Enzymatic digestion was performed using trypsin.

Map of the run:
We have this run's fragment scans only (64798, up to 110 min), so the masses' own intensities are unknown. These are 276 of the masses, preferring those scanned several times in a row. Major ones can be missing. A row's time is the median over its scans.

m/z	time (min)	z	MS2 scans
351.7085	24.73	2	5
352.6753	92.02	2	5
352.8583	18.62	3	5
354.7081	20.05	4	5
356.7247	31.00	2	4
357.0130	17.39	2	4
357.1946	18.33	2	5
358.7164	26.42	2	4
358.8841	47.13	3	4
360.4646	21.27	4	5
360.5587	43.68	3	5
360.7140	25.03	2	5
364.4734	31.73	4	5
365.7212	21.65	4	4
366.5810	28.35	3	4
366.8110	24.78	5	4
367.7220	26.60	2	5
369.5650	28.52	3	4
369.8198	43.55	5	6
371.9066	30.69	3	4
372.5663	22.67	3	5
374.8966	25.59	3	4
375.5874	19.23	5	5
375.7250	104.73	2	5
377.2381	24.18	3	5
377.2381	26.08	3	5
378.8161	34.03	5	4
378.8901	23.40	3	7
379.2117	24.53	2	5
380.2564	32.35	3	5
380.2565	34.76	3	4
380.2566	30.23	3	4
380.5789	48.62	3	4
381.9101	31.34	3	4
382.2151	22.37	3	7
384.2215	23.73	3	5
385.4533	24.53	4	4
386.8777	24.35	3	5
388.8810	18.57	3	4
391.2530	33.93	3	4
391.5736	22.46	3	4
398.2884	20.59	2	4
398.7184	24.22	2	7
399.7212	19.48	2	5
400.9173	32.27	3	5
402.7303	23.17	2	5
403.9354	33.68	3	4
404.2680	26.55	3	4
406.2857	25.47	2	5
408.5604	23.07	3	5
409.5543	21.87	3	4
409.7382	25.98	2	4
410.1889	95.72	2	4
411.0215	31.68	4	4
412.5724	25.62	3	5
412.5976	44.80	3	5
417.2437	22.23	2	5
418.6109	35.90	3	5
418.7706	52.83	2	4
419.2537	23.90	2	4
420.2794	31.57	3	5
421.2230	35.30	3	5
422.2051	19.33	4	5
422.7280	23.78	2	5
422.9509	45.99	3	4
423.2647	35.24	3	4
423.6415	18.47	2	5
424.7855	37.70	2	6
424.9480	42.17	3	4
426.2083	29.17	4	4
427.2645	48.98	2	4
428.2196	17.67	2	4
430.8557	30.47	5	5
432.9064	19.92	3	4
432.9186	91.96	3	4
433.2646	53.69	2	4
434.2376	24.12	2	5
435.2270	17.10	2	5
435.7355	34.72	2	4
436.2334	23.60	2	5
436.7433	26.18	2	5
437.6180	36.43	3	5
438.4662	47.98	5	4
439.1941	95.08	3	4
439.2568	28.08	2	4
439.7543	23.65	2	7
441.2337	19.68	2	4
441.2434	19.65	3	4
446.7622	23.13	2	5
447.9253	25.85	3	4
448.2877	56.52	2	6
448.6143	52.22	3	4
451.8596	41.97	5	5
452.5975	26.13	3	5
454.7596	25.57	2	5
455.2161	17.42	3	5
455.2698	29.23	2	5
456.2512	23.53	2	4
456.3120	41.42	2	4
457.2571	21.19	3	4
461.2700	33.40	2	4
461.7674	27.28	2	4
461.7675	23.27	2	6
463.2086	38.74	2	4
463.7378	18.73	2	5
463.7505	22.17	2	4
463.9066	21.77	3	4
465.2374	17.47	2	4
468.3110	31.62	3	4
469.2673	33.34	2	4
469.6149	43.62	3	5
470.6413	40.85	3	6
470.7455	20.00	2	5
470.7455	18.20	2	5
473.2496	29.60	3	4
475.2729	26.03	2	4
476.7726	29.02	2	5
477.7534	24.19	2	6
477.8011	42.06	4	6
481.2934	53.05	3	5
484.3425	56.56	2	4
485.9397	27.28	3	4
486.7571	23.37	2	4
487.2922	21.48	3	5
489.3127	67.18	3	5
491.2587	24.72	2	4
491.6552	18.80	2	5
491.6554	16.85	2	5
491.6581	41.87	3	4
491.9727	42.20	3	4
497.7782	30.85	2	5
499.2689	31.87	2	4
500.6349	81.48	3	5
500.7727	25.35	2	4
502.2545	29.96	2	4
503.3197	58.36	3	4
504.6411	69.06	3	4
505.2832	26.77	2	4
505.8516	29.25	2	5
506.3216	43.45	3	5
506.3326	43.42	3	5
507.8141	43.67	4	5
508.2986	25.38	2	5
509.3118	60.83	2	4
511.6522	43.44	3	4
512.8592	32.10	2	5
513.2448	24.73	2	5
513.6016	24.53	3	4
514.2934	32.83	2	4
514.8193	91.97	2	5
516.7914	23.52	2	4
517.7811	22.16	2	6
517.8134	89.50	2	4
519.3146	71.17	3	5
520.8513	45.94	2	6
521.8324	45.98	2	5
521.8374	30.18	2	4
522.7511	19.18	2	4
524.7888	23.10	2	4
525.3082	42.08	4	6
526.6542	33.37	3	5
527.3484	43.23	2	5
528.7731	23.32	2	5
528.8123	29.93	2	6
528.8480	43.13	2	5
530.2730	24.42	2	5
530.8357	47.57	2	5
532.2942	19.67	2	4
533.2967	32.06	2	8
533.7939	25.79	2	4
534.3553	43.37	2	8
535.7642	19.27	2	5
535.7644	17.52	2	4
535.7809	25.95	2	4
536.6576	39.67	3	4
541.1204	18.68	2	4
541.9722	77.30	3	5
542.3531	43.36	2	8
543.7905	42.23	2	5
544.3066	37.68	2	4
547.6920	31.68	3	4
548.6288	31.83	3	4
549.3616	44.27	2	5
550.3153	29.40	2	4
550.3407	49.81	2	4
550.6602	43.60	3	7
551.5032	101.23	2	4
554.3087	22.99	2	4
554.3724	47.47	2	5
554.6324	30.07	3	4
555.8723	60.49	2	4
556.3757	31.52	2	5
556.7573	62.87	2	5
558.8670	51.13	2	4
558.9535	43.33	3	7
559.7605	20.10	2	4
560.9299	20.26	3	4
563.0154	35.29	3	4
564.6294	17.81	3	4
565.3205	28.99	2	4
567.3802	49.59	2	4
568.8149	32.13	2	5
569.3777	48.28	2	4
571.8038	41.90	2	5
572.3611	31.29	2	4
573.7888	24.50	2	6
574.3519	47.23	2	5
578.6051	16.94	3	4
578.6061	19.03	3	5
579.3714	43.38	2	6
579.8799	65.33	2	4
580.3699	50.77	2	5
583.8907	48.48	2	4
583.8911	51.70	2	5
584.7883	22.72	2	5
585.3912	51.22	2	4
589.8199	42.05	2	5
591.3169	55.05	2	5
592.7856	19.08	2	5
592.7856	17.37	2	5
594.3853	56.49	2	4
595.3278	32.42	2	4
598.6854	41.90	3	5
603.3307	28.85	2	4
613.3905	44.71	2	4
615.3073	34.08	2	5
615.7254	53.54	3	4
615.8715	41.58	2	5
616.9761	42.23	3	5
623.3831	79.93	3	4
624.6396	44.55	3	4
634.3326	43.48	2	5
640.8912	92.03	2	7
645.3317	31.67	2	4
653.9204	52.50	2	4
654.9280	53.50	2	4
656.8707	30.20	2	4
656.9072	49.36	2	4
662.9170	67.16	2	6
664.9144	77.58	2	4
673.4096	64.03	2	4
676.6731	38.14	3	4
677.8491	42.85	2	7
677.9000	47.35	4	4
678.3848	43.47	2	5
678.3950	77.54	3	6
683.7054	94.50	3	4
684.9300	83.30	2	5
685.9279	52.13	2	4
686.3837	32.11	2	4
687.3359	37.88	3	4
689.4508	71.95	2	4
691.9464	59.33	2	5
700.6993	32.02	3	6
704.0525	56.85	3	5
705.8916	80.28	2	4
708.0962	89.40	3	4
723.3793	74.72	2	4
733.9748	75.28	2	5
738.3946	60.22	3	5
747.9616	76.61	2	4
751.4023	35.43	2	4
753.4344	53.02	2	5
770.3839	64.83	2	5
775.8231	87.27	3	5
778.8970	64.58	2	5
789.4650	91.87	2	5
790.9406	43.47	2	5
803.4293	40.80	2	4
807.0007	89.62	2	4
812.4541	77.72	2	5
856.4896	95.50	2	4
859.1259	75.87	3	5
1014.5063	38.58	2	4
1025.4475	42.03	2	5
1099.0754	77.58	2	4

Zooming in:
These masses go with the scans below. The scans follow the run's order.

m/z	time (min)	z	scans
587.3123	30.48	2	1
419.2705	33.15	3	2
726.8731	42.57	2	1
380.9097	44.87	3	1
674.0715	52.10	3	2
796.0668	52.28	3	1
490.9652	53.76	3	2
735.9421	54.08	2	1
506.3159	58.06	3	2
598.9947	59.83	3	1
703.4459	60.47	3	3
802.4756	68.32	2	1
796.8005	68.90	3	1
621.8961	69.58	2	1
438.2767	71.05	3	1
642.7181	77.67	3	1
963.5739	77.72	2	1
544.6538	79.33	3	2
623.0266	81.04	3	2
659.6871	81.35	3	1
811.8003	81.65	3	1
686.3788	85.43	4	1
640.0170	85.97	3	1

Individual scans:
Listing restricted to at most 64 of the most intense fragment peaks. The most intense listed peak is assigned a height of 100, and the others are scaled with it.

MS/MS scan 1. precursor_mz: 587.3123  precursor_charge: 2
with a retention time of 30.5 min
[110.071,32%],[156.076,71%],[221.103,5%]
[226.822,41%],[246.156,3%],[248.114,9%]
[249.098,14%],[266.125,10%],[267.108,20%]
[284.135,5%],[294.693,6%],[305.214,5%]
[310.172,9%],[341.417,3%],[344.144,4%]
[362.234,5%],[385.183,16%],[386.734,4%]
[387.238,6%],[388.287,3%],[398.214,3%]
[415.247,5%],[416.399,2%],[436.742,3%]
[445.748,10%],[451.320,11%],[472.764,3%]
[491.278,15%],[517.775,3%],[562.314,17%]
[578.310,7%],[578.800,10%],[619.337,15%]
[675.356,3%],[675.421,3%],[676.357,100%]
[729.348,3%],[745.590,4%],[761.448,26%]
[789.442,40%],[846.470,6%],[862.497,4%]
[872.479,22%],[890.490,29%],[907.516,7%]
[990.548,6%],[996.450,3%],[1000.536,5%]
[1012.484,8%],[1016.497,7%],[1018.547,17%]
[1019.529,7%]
Fragment ions:
- y1 +H, 156.076
- y2 +Q, 284.135
- y3 +T, 385.183
- b1 +[TMTpro]-G, 362.234
- b2 +E, 491.278
- b3 +A, 562.314
- b4 +G, 619.337
- b5 +G, 676.357
- b6 +I, 789.442
- b7 +T, 890.490
- b8 +Q, 1018.547
- y2-18, 266.125
- y2-17, 267.108
- b7-18, 872.479
- b8-18, 1000.536
- a6, 761.448
- a7, 862.497
- a8, 990.548
- p-18^2, 578.310
- p-17^2, 578.800
- imm(H), 110.071
- whole tag, 305.214
Possible sequences: {"[TMTpro]-GEAGGITQH": "confident, 99%"}

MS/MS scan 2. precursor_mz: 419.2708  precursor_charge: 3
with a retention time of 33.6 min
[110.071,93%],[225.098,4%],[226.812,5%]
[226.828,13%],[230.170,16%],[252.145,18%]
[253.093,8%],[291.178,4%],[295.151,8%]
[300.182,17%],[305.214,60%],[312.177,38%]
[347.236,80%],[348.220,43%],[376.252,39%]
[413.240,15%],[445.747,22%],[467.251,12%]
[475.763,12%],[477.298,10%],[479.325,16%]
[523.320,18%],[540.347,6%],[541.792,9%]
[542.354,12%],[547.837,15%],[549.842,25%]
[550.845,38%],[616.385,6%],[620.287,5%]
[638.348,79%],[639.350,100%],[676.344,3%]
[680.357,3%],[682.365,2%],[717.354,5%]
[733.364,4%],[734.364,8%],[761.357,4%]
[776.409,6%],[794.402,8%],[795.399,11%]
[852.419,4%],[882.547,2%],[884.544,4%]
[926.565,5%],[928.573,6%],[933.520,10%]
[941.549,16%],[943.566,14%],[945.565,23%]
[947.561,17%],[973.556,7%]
Fragment ions: nothing assigned
Possible sequences: none found

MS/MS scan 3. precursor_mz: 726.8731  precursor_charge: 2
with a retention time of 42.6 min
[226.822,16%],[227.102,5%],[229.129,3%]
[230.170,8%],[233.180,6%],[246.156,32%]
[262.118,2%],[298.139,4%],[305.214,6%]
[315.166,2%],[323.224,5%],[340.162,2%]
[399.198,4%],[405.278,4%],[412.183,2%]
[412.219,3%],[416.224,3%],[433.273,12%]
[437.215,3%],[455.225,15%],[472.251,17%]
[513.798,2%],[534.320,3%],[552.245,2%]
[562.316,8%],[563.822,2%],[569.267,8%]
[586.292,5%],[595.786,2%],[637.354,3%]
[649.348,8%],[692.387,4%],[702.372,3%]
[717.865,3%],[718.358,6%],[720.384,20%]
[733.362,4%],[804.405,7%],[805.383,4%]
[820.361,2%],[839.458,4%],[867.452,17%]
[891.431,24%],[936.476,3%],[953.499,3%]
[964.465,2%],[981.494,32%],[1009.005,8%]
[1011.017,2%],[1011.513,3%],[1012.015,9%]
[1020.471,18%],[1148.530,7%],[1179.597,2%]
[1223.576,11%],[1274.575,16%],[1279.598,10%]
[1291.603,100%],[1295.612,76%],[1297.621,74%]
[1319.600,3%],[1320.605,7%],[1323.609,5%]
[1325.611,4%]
Fragment ions:
- y2 +AR, 246.156
- y4 +PE, 472.251
- y5 +N, 586.292
- y6 +F, 733.362
- y7 +A, 804.405
- y8 +S, 891.431
- y9 +E, 1020.471
- b1 +[TMTpro]-Q, 433.273
- b2 +E, 562.316
- b3 +S, 649.348
- b4 +A, 720.384
- b5 +F, 867.452
- b6 +N, 981.494
- y2-17, 229.129
- y4-17, 455.225
- y5-17, 569.267
- y8-18^2, 437.215
- b4-18, 702.372
- b6-17, 964.465
- a1, 405.278
- a2, 534.320
- a4, 692.387
- a5, 839.458
- a6, 953.499
- p-18^2, 717.865
- p-17^2, 718.358
- internal PEA, 298.139
- internal NPEA, 412.183
- whole tag, 305.214
Possible sequences: {"[TMTpro]-QESAFNPEAR": "confident, 99%"}

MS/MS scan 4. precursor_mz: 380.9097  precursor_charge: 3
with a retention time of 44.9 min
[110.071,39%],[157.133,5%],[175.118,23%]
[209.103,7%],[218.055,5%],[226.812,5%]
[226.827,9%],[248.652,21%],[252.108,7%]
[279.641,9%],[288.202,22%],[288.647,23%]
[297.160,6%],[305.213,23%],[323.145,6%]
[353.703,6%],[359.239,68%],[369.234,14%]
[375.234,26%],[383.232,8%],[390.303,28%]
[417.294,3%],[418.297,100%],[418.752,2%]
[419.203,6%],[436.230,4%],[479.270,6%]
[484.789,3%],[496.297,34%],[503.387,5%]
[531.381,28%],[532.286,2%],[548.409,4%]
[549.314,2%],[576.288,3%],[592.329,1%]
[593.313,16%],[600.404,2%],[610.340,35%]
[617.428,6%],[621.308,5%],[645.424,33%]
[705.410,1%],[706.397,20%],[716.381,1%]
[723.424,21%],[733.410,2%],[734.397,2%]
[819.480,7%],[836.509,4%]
Fragment ions:
- y1 +R, 175.118
- y2 +I, 288.202
- y3 +A, 359.239
- y4 +H, 496.297
- y4^2, 248.652
- y5 +N, 610.340
- y6 +I, 723.424
- b1 +[TMTpro]-L, 418.297
- b2 +I, 531.381
- b3 +N, 645.424
- y4-17, 479.270
- y5-17, 593.313
- y5-17^2, 297.160
- y6-17, 706.397
- y6-17^2, 353.703
- b4-17^2, 383.232
- b5-17^2, 418.752
- a1, 390.303
- a2, 503.387
- a3, 617.428
- p-17^3, 375.234
- internal HA, 209.103
- internal NH, 252.108
- internal NHA, 323.145
- internal INHA, 436.230
- imm(H), 110.071
- whole tag, 305.213
Possible sequences: {"[TMTpro]-LINHAIR": "confident, 99%"}

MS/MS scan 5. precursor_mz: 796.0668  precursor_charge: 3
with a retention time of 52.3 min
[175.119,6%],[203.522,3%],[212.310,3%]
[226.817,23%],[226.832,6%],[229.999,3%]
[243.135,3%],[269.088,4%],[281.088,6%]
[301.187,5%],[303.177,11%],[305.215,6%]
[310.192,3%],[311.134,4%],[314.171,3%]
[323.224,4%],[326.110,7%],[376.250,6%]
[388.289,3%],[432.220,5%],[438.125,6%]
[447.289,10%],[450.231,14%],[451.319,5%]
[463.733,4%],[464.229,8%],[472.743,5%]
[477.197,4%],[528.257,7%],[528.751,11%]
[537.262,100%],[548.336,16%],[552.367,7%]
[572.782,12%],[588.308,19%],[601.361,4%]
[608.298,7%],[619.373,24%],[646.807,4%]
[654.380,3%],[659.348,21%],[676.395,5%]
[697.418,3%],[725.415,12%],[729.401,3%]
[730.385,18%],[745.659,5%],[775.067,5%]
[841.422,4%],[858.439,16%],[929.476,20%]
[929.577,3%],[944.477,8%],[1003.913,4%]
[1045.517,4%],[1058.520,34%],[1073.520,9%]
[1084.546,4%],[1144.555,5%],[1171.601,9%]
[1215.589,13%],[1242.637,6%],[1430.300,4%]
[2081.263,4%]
Fragment ions:
- y1 +R, 175.119
- y2 +Q, 303.177
- y3 +E, 432.220
- y5 +GV, 588.308
- y6 +A, 659.348
- y7 +A, 730.385
- y8 +Q, 858.439
- y9 +A, 929.476
- y10 +E, 1058.520
- y11 +I, 1171.601
- y12 +A, 1242.637
- b1 +[TMTpro]-A, 376.250
- b2 +A, 447.289
- b3 +T, 548.336
- b4 +A, 619.373
- b5 +G, 676.395
- b8 +N[Ammonia-loss]GN, 944.477
- b9 +E, 1073.520
- b10 +A, 1144.555
- b11 +A, 1215.589
- y8-17, 841.422
- b4-18, 601.361
- a9, 1045.517
- internal IE, 243.135
- internal N[Ammonia-loss]GN, 269.088
- internal AIE, 314.171
- internal GN[Ammonia-loss]GN, 326.110
- whole tag, 305.215
Possible sequences: {"[TMTpro]-AATAGN[Ammonia-loss]GNEAAIEAQAAGVEQR": "unlikely, 35%", "[TMTpro]-AATAGNGN[Ammonia-loss]EAAIEAQAAGVEQR": "unlikely, 35%", "another sequence or form": "unlikely, 30%"}

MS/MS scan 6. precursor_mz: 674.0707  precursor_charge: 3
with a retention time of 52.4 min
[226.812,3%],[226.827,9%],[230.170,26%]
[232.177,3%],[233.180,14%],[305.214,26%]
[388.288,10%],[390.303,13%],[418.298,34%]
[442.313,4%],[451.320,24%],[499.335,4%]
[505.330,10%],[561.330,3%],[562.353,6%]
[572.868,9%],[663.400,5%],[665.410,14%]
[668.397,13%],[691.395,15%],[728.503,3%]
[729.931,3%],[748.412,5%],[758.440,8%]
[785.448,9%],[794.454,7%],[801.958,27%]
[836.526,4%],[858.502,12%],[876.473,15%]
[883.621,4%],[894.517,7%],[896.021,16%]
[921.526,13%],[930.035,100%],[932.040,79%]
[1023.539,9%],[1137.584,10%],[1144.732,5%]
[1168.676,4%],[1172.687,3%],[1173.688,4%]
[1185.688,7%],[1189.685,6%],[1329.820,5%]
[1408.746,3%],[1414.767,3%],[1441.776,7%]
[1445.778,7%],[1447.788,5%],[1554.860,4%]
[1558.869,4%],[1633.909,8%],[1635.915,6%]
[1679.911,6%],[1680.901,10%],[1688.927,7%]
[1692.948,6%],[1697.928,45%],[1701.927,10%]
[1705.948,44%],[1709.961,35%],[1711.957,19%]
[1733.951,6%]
Fragment ions:
- y1 +K[TMTpro], 451.320
- y2 +K[TMTpro], 883.621
- y2^2, 442.313
- y3^2 +N, 499.335
- y4 +F, 1144.732
- y4^2, 572.868
- y6 +GQ, 1329.820
- y6^2, 665.410
- y7^2 +E, 729.931
- y8^2 +G, 758.440
- y9^2 +S, 801.958
- b1 +[TMTpro]-L, 418.298
- b2 +S, 505.330
- b3 +G, 562.353
- b4 +E, 691.395
- b5 +G, 748.412
- b6 +Q, 876.473
- b7 +F, 1023.539
- b8 +N, 1137.584
- b9^2 +K[TMTpro], 785.448
- a1, 390.303
- a4, 663.400
- p-17^3, 668.397
- whole tag, 305.214
Possible sequences: {"[TMTpro]-LSGEGQFNK[TMTpro]K[TMTpro]": "confident, 99%"}

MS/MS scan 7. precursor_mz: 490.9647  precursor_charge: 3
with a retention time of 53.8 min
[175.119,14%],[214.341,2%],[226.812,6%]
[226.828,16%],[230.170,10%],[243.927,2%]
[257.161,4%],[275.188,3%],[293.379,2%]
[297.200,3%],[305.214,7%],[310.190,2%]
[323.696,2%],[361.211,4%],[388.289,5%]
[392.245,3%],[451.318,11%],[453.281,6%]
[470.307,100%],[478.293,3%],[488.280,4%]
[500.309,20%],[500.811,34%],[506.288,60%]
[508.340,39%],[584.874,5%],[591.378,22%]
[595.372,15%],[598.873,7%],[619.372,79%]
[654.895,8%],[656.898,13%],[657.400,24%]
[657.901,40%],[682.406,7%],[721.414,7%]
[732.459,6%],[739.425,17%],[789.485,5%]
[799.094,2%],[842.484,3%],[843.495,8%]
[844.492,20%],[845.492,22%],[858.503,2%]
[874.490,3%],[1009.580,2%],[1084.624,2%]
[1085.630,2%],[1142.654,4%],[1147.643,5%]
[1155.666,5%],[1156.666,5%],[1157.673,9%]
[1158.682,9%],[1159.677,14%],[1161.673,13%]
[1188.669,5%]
Fragment ions:
- y1 +K[TMTpro], 451.318
- y2 +G, 508.340
- y3 +S, 595.372
- y4 +S, 682.406
- y5 +G, 739.425
- b1 +[TMTpro]-S, 392.245
- b2 +N, 506.288
- b3 +L, 619.372
- b4 +L, 732.459
- b5 +G, 789.485
- y5-18, 721.414
- y5-18^2, 361.211
- b2-18, 488.280
- b6-18, 858.503
- a2, 478.293
- a3, 591.378
- whole tag, 305.214
Possible sequences: {"[TMTpro]-SNLLGSSGK[TMTpro]": "confident, 99%"}

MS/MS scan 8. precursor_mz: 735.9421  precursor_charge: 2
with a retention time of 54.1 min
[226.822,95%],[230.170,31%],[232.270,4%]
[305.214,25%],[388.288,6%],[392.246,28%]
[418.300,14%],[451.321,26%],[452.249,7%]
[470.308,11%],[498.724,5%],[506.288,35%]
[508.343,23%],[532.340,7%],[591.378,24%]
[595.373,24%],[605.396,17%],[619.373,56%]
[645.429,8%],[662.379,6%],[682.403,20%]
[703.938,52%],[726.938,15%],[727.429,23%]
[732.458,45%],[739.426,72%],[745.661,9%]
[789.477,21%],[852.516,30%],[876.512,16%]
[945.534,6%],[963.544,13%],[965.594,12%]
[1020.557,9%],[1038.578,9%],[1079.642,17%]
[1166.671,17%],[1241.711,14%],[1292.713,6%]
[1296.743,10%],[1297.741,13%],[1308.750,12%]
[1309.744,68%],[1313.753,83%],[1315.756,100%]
The same neutral mass as scan 7, in a different charge state and at about the same time. The peaks in common include scan 7's b3, b4, b5, y1, y2, y3, y4 and y5.
Fragment ions:
- y1 +K[TMTpro], 451.321
- y2 +G, 508.343
- y3 +S, 595.373
- y4 +S, 682.403
- y5 +G, 739.426
- y6 +L, 852.516
- y7 +L, 965.594
- y8 +N, 1079.642
- b1 +[TMTpro]-S, 392.246
- b2 +N, 506.288
- b3 +L, 619.373
- b4 +L, 732.458
- b5 +G, 789.477
- b6 +S, 876.512
- b7 +S, 963.544
- b8 +G, 1020.557
- b7-18, 945.534
- a3, 591.378
- p-18^2, 726.938
- p-17^2, 727.429
- whole tag, 305.214
Possible sequences: {"[TMTpro]-SNLLGSSGK[TMTpro]": "confident, 99%"}

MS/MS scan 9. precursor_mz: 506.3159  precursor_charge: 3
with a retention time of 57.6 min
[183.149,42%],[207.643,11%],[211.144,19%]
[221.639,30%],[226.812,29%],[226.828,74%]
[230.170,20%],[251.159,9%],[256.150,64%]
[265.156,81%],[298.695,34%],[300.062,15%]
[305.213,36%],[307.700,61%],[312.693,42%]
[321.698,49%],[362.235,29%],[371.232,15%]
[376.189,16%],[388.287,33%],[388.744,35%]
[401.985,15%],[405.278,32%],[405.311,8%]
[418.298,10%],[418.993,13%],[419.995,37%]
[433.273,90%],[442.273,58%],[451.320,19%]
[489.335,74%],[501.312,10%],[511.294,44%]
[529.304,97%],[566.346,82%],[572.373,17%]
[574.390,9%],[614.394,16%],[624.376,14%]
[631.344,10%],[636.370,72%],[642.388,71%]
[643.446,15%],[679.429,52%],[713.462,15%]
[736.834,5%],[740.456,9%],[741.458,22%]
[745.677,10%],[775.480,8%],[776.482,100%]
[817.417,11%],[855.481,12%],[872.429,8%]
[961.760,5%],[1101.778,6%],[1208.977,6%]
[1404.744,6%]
Fragment ions:
- y2 +K[TMTpro]D, 566.346
- y3 +L, 679.429
- y4 +P, 776.482
- y4^2, 388.744
- b1 +[TMTpro]-H, 442.273
- b1^2, 221.639
- b2 +S, 529.304
- b2^2, 265.156
- b3 +L, 642.388
- b3^2, 321.698
- b4 +V, 741.458
- b4^2, 371.232
- b2-18, 511.294
- b2-18^2, 256.150
- b3-18, 624.376
- b3-18^2, 312.693
- a2, 501.312
- a3, 614.394
- a4, 713.462
- internal PL-28, 183.149
- internal PL, 211.144
- internal PLK[TMTpro], 643.446
- whole tag, 305.213
Possible sequences: {"[TMTpro]-HSLVPLK[TMTpro]D": "confident, 99%"}

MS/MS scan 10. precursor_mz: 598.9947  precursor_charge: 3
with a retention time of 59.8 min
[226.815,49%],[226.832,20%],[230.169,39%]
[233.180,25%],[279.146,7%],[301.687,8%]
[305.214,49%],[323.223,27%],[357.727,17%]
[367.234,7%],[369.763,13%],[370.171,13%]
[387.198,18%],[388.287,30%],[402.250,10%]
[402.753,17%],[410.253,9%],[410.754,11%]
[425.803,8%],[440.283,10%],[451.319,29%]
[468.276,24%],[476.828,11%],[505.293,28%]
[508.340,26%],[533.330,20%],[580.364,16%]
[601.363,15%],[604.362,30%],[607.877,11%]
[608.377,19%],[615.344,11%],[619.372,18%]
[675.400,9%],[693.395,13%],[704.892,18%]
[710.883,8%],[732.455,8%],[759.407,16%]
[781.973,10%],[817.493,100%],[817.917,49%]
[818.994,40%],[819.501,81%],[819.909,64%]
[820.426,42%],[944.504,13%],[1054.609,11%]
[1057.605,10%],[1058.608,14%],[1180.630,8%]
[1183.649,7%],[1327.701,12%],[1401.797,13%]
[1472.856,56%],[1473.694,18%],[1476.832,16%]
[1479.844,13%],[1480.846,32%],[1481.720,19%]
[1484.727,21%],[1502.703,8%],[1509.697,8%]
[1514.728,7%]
Fragment ions:
- y3 +PDR, 387.198
- y4 +K[TMTpro], 819.501
- y4^2, 410.253
- y7 +TME, 1180.630
- y8 +F, 1327.701
- b1 +[TMTpro]-Y, 468.276
- b2 +F, 615.344
- b6^2, 704.892
- y3-17, 370.171
- a1, 440.283
- whole tag, 305.214
Possible sequences: {"[TMTpro]-YFTMEK[TMTpro]PDR": "probable, 90%"}

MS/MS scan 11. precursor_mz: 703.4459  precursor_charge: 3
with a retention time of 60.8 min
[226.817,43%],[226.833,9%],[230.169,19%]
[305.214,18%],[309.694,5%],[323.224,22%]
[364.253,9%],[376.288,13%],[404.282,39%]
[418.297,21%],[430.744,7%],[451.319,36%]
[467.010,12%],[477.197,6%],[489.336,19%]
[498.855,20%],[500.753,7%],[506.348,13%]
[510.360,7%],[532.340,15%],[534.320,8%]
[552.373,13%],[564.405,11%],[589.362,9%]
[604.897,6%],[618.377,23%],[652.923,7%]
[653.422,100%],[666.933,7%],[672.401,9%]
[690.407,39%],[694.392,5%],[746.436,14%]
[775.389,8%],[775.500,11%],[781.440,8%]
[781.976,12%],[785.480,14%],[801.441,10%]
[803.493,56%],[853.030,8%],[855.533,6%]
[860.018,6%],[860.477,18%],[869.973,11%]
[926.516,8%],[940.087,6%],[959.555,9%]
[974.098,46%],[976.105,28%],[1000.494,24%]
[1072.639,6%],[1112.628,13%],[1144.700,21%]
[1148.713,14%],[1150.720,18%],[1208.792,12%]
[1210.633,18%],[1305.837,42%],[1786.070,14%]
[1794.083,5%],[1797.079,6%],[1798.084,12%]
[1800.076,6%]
Fragment ions:
- y1 +K[TMTpro], 451.319
- y2 +L, 564.405
- y3^2 +K[TMTpro], 498.855
- y5 +PD, 1208.792
- y5^2, 604.897
- y6 +P, 1305.837
- y6^2, 653.422
- y10^2, 853.030
- b1 +[TMTpro]-V, 404.282
- b2 +Q, 532.340
- b3 +G, 589.362
- b4 +T, 690.407
- b5 +L, 803.493
- b8 +PPD, 1112.628
- b4-18, 672.401
- b5-18, 785.480
- a1, 376.288
- a5, 775.500
- whole tag, 305.214
Possible sequences: {"[TMTpro]-VQGTLPPDK[TMTpro]LK[TMTpro]": "confident, 99%"}

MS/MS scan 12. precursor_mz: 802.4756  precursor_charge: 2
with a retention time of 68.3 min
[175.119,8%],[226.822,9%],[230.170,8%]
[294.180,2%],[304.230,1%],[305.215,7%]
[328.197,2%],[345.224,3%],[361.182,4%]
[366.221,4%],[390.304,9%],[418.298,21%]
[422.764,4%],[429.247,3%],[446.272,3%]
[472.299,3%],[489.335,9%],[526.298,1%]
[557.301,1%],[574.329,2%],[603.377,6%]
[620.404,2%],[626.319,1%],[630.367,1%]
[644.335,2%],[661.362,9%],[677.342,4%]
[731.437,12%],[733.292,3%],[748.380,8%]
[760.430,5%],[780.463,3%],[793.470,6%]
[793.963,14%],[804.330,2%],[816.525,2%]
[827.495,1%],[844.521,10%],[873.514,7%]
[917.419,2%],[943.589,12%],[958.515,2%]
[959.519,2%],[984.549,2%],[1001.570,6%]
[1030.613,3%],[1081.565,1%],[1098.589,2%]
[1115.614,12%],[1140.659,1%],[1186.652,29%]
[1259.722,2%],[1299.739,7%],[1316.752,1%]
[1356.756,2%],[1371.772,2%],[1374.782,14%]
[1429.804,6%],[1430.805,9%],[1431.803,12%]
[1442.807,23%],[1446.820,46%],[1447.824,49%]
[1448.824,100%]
Fragment ions:
- y1 +R, 175.119
- y3 +GL, 345.224
- y4 +T, 446.272
- y5 +Q, 574.329
- y6 +S, 661.362
- y7 +V, 760.430
- y8 +L, 873.514
- y9 +Q, 1001.570
- y10 +N, 1115.614
- y11 +A, 1186.652
- b1 +[TMTpro]-L, 418.298
- b2 +A, 489.335
- b3 +N, 603.377
- b4 +Q, 731.437
- b5 +L, 844.521
- b6 +V, 943.589
- b7 +S, 1030.613
- b9 +QT, 1259.722
- b10 +G, 1316.752
- y3-17, 328.197
- y4-17, 429.247
- y5-17, 557.301
- y6-17, 644.335
- y9-17, 984.549
- y10-17, 1098.589
- b5-17, 827.495
- b8-18, 1140.659
- a1, 390.304
- a5, 816.525
- p-18^2, 793.470
- p-17^2, 793.963
- whole tag, 305.215
Possible sequences: {"[TMTpro]-LANQLVSQTGLR": "confident, 99%"}

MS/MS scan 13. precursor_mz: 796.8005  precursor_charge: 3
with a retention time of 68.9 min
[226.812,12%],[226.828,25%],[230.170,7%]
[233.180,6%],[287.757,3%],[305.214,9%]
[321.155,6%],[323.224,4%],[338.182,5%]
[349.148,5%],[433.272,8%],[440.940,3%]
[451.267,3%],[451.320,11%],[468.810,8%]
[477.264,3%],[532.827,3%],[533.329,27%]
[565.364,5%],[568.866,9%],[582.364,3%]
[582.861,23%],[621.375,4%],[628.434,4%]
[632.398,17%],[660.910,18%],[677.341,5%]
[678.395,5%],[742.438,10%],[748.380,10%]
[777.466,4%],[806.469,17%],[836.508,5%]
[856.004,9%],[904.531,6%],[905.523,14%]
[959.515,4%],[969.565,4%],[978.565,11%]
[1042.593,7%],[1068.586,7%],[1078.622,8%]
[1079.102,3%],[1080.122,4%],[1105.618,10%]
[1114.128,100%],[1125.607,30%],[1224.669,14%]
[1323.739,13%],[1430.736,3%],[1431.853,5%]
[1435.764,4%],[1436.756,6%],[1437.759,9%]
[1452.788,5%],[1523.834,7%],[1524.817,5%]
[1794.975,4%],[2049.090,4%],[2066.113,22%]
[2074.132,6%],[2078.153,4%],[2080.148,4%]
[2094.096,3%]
Fragment ions:
- y2 +YR, 338.182
- y3 +I, 451.267
- y5 +VQ, 678.395
- y6 +V, 777.466
- y7 +Q, 905.523
- y8 +Y, 1068.586
- y9 +G, 1125.607
- y10 +V, 1224.669
- y11 +V, 1323.739
- y12 +E, 1452.788
- y13 +A, 1523.834
- y14^2 +K[TMTpro], 978.565
- b1 +[TMTpro]-Q, 433.272
- b3^2 +K[TMTpro]A, 468.810
- b4^2 +E, 533.329
- b5^2 +V, 582.861
- b6^2 +V, 632.398
- b7^2 +G, 660.910
- b8^2 +Y, 742.438
- b9^2 +Q, 806.469
- b10^2 +V, 856.004
- b12^2 +VQ, 969.565
- y2-17, 321.155
- y12-17, 1435.764
- internal GYQ, 349.148
- whole tag, 305.214
- y12-17 13C, 1436.756
- y12-17 13C2, 1437.759
Possible sequences: {"[TMTpro]-QK[TMTpro]AEVVGYQVVQIYR": "confident, 99%"}

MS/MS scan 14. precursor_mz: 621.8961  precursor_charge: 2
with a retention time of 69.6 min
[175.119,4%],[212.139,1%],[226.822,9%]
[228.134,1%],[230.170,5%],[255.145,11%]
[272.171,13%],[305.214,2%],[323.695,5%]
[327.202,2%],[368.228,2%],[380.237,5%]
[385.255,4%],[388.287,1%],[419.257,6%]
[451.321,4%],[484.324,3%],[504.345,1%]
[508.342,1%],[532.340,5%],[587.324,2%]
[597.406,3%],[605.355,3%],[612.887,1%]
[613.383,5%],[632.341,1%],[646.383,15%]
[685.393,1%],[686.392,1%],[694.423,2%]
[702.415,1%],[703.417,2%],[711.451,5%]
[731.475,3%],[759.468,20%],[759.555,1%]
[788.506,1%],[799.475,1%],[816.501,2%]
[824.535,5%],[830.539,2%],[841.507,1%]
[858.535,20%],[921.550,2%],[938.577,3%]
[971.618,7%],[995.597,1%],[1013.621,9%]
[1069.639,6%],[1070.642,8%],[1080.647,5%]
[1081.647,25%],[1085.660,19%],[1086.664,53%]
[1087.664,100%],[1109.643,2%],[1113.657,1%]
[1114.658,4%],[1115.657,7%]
Fragment ions:
- y1 +R, 175.119
- y2 +P, 272.171
- y3 +I, 385.255
- y4 +V, 484.324
- y5 +L, 597.406
- y6 +N, 711.451
- y7 +I, 824.535
- b1 +[TMTpro]-N, 419.257
- b2 +I, 532.340
- b3 +N, 646.383
- b4 +L, 759.468
- b5 +V, 858.535
- b6 +I, 971.618
- y2-17, 255.145
- y3-17, 368.228
- y6-17, 694.423
- b5-17, 841.507
- a2, 504.345
- a4, 731.475
- a5, 830.539
- p-18^2, 612.887
- p-17^2, 613.383
- internal NLV, 327.202
- whole tag, 305.214
Possible sequences: {"[TMTpro]-NINLVIPR": "confident, 99%"}

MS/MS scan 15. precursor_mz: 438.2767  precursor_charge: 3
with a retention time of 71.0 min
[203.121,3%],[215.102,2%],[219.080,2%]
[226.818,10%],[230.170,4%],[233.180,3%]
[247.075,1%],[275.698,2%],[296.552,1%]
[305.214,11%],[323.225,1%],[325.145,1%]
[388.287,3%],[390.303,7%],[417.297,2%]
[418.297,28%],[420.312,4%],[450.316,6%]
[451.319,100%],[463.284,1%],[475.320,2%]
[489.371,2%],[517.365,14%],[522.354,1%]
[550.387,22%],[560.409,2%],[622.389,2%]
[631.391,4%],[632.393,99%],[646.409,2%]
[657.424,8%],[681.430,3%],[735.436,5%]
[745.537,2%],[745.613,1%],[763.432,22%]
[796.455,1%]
Fragment ions: nothing assigned
Possible sequences: unknown

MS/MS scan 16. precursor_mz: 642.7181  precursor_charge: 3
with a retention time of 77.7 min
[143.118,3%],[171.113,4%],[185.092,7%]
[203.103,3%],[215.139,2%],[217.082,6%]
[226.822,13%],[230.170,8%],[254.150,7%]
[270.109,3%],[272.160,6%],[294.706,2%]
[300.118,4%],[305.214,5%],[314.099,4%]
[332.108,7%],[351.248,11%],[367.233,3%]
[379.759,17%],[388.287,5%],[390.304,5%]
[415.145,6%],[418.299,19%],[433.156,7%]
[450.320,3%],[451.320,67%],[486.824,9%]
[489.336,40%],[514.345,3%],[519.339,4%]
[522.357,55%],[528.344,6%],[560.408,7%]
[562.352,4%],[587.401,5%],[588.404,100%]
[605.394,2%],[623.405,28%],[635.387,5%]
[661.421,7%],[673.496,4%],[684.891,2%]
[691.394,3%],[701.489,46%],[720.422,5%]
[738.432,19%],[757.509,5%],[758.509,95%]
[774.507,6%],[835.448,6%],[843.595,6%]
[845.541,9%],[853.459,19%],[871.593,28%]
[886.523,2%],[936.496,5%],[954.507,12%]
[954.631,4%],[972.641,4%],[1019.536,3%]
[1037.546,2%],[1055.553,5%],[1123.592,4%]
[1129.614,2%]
Fragment ions:
- y1 +K[TMTpro], 451.320
- y2 +A, 522.357
- y3 +T, 623.405
- y4 +D, 738.432
- y5 +D, 853.459
- y6 +T, 954.507
- y7 +T, 1055.553
- b1 +[TMTpro]-I, 418.299
- b2 +A, 489.336
- b3 +V, 588.404
- b4 +I, 701.489
- b5 +G, 758.509
- b6 +L, 871.593
- b7 +T, 972.641
- y3-18, 605.394
- y4-18, 720.422
- y5-18, 835.448
- y6-18, 936.496
- y7-18, 1037.546
- b7-18, 954.631
- a1, 390.304
- a3, 560.408
- a4, 673.496
- a6, 843.595
- internal AV-28, 143.118
- internal AV, 171.113
- internal TT-18, 185.092
- internal TT, 203.103
- internal LT, 215.139
- internal TD, 217.082
- internal GLT-18, 254.150
- internal GLT, 272.160
- internal TDD-18, 314.099
- internal TDD, 332.108
- internal TTDD, 433.156
- whole tag, 305.214
Possible sequences: {"[TMTpro]-IAVIGLTTDDTAK[TMTpro]": "likely, 65%", "[TMTpro]-IAVLGLTTDDTAK[TMTpro]": "unlikely, 35%"}

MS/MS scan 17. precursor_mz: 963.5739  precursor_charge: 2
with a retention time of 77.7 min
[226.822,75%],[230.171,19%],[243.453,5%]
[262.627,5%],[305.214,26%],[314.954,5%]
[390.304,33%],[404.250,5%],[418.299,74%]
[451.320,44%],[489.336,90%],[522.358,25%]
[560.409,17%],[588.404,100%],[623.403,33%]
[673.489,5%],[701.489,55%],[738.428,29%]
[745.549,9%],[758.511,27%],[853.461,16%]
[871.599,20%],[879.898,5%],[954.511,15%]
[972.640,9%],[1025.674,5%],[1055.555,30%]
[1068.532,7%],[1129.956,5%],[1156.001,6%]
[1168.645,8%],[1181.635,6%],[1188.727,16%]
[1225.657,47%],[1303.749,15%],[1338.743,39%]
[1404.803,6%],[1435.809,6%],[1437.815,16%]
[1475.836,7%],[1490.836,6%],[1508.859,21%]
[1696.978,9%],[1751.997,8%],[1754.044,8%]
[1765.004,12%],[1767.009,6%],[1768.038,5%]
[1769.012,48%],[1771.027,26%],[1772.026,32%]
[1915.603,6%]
Fragment ions:
- y1 +K[TMTpro], 451.320
- y2 +A, 522.358
- y3 +T, 623.403
- y4 +D, 738.428
- y5 +D, 853.461
- y6 +T, 954.511
- y7 +T, 1055.555
- y8 +L, 1168.645
- y9 +G, 1225.657
- y10 +I, 1338.743
- y11 +V, 1437.815
- y12 +A, 1508.859
- b1 +[TMTpro]-I, 418.299
- b2 +A, 489.336
- b3 +V, 588.404
- b4 +I, 701.489
- b5 +G, 758.511
- b6 +L, 871.599
- b7 +T, 972.640
- b9 +TD, 1188.727
- b10 +D, 1303.749
- b11 +T, 1404.803
- b12 +A, 1475.836
- y12-18, 1490.836
- a1, 390.304
- a3, 560.409
- whole tag, 305.214
Possible sequences: {"[TMTpro]-IAVIGLTTDDTAK[TMTpro]": "likely, 65%", "[TMTpro]-IAVLGLTTDDTAK[TMTpro]": "unlikely, 35%"}

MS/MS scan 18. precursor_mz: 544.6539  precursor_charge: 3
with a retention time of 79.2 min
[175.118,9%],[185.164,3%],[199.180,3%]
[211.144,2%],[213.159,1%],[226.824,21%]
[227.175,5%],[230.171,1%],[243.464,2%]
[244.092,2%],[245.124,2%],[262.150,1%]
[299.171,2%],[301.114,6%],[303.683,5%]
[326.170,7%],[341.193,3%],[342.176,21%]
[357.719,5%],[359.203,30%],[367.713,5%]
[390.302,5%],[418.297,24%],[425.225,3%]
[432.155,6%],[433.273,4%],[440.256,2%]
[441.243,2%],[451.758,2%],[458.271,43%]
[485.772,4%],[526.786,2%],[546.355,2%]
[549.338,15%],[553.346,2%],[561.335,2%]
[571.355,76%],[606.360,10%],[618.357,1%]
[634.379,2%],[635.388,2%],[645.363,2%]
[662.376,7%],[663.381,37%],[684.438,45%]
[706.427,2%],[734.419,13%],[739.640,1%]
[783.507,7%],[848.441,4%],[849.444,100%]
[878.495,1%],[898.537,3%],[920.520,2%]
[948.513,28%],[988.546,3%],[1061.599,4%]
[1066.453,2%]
Fragment ions:
- y1 +R, 175.118
- y2 +S, 262.150
- y3 +P, 359.203
- y4 +V, 458.271
- y5 +L, 571.355
- y6 +I, 684.438
- y7 +V, 783.507
- y8 +D, 898.537
- b1 +[TMTpro]-I, 418.297
- b2 +M, 549.338
- b3 +G, 606.360
- b4 +G, 663.381
- b5 +A, 734.419
- b6 +D, 849.444
- b7 +V, 948.513
- b8 +I, 1061.599
- y2-17, 245.124
- y3-18, 341.193
- y3-17, 342.176
- y4-18, 440.256
- y4-17, 441.243
- y5-18, 553.346
- a1, 390.302
- a4, 635.388
- a5, 706.427
- a7, 920.520
- internal VI-28, 185.164
- internal IL-28, 199.180
- internal VI, 213.159
- internal IL, 227.175
- internal GAD, 244.092
- internal GGAD, 301.114
Possible sequences: {"[TMTpro]-IMGGADVILVPSR": "confident, 99%"}

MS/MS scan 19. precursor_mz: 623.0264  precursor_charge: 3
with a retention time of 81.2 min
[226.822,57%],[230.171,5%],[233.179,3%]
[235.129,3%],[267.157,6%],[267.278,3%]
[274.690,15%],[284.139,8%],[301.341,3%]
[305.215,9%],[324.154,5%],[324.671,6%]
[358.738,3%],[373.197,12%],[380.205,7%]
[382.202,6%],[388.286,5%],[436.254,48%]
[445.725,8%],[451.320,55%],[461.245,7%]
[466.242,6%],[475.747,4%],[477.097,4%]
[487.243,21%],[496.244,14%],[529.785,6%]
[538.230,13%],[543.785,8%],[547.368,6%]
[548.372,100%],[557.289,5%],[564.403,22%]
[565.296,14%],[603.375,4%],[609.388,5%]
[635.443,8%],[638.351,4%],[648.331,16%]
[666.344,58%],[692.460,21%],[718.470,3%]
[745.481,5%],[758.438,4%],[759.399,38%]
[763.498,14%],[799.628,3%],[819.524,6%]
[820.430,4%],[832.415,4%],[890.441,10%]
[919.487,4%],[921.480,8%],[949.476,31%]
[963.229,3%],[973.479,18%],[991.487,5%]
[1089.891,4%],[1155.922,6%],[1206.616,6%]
Fragment ions:
- y1 +K[TMTpro], 451.320
- y2 +I, 564.403
- y3 +A, 635.443
- y4 +G, 692.460
- y5 +A, 763.498
- b1 +[TMTpro]-M, 436.254
- b4 +PPE, 759.399
- b5 +M, 890.441
- b6 +T, 991.487
- b6-18, 973.479
- internal PPE, 324.154
- whole tag, 305.215
Possible sequences: {"[TMTpro]-MPPEMTLAGAIK[TMTpro]": "confident, 99%"}

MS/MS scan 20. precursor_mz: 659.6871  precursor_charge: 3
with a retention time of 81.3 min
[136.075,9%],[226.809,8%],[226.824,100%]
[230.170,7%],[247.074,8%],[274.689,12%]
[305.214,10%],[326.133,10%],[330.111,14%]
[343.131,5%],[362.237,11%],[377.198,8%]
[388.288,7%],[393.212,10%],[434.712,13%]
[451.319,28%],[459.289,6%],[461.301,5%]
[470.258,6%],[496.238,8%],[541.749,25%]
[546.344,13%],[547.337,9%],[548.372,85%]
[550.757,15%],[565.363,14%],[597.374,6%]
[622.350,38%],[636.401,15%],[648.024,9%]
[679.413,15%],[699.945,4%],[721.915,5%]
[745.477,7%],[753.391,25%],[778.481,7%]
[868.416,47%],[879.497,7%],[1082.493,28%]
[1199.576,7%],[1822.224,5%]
Fragment ions:
- y1 +K[TMTpro], 451.319
- y2 +P, 548.372
- y2^2, 274.689
- y3 +M, 679.413
- y4 +V, 778.481
- b1 +[TMTpro]-G, 362.237
- b2 +P, 459.289
- b3 +Y, 622.350
- b4 +M, 753.391
- b5 +D, 868.416
- b8 +MTV, 1199.576
- b7-18, 1082.493
- internal MD, 247.074
- imm(Y), 136.075
- whole tag, 305.214
Possible sequences: {"[TMTpro]-GPYMDMTVVMPK[TMTpro]": "confident, 99%"}

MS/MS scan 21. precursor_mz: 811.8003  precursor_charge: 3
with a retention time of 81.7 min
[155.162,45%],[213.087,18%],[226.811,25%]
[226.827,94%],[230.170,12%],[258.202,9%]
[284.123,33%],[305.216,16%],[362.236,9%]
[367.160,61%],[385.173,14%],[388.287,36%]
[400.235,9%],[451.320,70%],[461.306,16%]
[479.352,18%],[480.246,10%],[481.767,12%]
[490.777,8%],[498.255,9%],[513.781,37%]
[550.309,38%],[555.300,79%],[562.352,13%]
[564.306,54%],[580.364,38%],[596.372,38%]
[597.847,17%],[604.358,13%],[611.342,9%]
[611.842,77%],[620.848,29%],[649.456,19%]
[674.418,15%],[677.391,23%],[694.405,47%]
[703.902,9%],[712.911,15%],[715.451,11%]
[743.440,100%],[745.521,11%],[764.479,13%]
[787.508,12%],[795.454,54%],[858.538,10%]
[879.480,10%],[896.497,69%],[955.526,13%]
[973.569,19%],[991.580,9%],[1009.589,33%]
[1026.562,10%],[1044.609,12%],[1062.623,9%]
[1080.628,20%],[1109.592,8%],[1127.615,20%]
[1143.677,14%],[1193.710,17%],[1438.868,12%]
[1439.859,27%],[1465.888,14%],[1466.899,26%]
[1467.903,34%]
Fragment ions:
- y1 +K[TMTpro], 451.320
- y2 +E, 580.364
- y3 +N, 694.405
- y4 +T, 795.454
- y5 +T, 896.497
- y6 +L, 1009.589
- y7 +A, 1080.628
- y8 +L, 1193.710
- b2 +K[TMTpro]Y, 596.372
- b3 +F, 743.440
- b5 +PD, 955.526
- b6 +A, 1026.562
- b6^2, 513.781
- b7 +T, 1127.615
- b7^2, 564.306
- b8^2 +I, 620.848
- b9^2 +L, 677.391
- b10^2 +A, 712.911
- y2-18, 562.352
- y5-17, 879.480
- y6-18, 991.580
- y7-18, 1062.623
- b7-18, 1109.592
- b7-18^2, 555.300
- b8-18^2, 611.842
- b10-18^2, 703.902
- a3, 715.451
- internal PD, 213.087
- internal PDA, 284.123
- internal PDAT, 385.173
- internal PDATI, 498.255
- internal PDATIL, 611.342
- whole tag, 305.216
Possible sequences: {"K[TMTpro]YFPDATILALTTNEK[TMTpro]": "probable, 90%", "[TMTpro]-KYFPDATILALTTNEK[TMTpro]": "unlikely, 10%"}

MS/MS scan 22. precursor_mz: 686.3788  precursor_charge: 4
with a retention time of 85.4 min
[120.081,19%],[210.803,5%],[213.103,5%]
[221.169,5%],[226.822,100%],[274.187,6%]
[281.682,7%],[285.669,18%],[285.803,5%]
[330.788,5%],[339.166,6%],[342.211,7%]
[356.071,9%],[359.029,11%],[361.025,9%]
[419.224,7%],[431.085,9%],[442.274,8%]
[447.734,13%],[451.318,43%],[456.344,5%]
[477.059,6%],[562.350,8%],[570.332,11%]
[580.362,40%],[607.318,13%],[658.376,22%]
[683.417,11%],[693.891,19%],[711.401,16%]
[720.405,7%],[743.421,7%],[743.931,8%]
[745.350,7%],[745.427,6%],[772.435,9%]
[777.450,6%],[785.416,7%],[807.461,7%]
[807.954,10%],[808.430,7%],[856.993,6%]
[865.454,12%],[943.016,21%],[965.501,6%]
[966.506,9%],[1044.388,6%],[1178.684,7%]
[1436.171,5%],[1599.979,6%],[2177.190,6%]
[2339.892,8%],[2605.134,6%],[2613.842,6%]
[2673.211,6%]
Fragment ions:
- y1 +K[TMTpro], 451.318
- y2 +E, 580.362
- y3 +M, 711.401
- b1 +[TMTpro]-H, 442.274
- b2 +Q, 570.332
- b2^2, 285.669
- b3 +L, 683.417
- b3^2, 342.211
- b8, 1178.684
- b9^2 +H, 658.376
- b10^2 +A, 693.891
- b11^2 +V, 743.421
- b13^2 +GA, 807.461
- b14^2 +V, 856.993
- b16^2 +GD, 943.016
- y2-18, 562.350
- y2-18^2, 281.682
- imm(F), 120.081
Possible sequences: {"[TMTpro]-HQLPDGLLHAVGAVGDFMEK[TMTpro]": "confident, 99%"}

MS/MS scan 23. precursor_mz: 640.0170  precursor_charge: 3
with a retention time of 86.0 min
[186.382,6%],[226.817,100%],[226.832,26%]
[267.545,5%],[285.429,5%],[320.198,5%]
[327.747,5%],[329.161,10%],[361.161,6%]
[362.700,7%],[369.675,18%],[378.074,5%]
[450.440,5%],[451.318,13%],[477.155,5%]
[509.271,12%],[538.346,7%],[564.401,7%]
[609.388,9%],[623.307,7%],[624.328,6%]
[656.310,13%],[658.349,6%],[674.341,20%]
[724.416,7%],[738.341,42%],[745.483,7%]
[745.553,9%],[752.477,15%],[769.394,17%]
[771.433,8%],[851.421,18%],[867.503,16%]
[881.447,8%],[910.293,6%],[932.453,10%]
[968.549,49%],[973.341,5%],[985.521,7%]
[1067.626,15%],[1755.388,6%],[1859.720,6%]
Fragment ions:
- y4, 538.346
- y5^2 +T, 320.198
- y6 +I, 752.477
- y7 +D, 867.503
- y8 +T, 968.549
- y9 +V, 1067.626
- b2 +[TMTpro]-GM[Oxidation], 509.271
- b3 +N, 623.307
- b4 +D, 738.341
- b5 +L, 851.421
- b4-64, 674.341
Possible sequences: {"[TMTpro]-GM[Oxidation]NDLVTDITHLIR": "confident, 99%"}

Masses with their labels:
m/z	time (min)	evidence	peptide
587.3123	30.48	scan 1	[TMTpro]-GEAGGITQH
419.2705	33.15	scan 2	not assigned
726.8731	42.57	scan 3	[TMTpro]-QESAFNPEAR
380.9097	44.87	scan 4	[TMTpro]-LINHAIR
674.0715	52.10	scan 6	[TMTpro]-LSGEGQFNK[TMTpro]K[TMTpro]
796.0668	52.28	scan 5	[TMTpro]-AATAGN[Ammonia-loss]GNEAAIEAQAAGVEQR (only a guess)
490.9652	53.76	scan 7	[TMTpro]-SNLLGSSGK[TMTpro]
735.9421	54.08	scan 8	[TMTpro]-SNLLGSSGK[TMTpro]
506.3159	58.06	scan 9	[TMTpro]-HSLVPLK[TMTpro]D
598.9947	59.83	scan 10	[TMTpro]-YFTMEK[TMTpro]PDR
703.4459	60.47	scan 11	[TMTpro]-VQGTLPPDK[TMTpro]LK[TMTpro]
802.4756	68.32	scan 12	[TMTpro]-LANQLVSQTGLR
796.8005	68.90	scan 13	[TMTpro]-QK[TMTpro]AEVVGYQVVQIYR
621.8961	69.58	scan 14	[TMTpro]-NINLVIPR
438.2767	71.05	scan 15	not assigned
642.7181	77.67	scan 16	[TMTpro]-IAVIGLTTDDTAK[TMTpro] (I or L uncertain)
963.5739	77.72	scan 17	[TMTpro]-IAVIGLTTDDTAK[TMTpro] (I or L uncertain)
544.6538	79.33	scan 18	[TMTpro]-IMGGADVILVPSR
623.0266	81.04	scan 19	[TMTpro]-MPPEMTLAGAIK[TMTpro]
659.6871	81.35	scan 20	[TMTpro]-GPYMDMTVVMPK[TMTpro]
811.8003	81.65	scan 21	K[TMTpro]YFPDATILALTTNEK[TMTpro] (site uncertain)
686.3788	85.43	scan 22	[TMTpro]-HQLPDGLLHAVGAVGDFMEK[TMTpro]
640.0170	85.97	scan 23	[TMTpro]-GM[Oxidation]NDLVTDITHLIR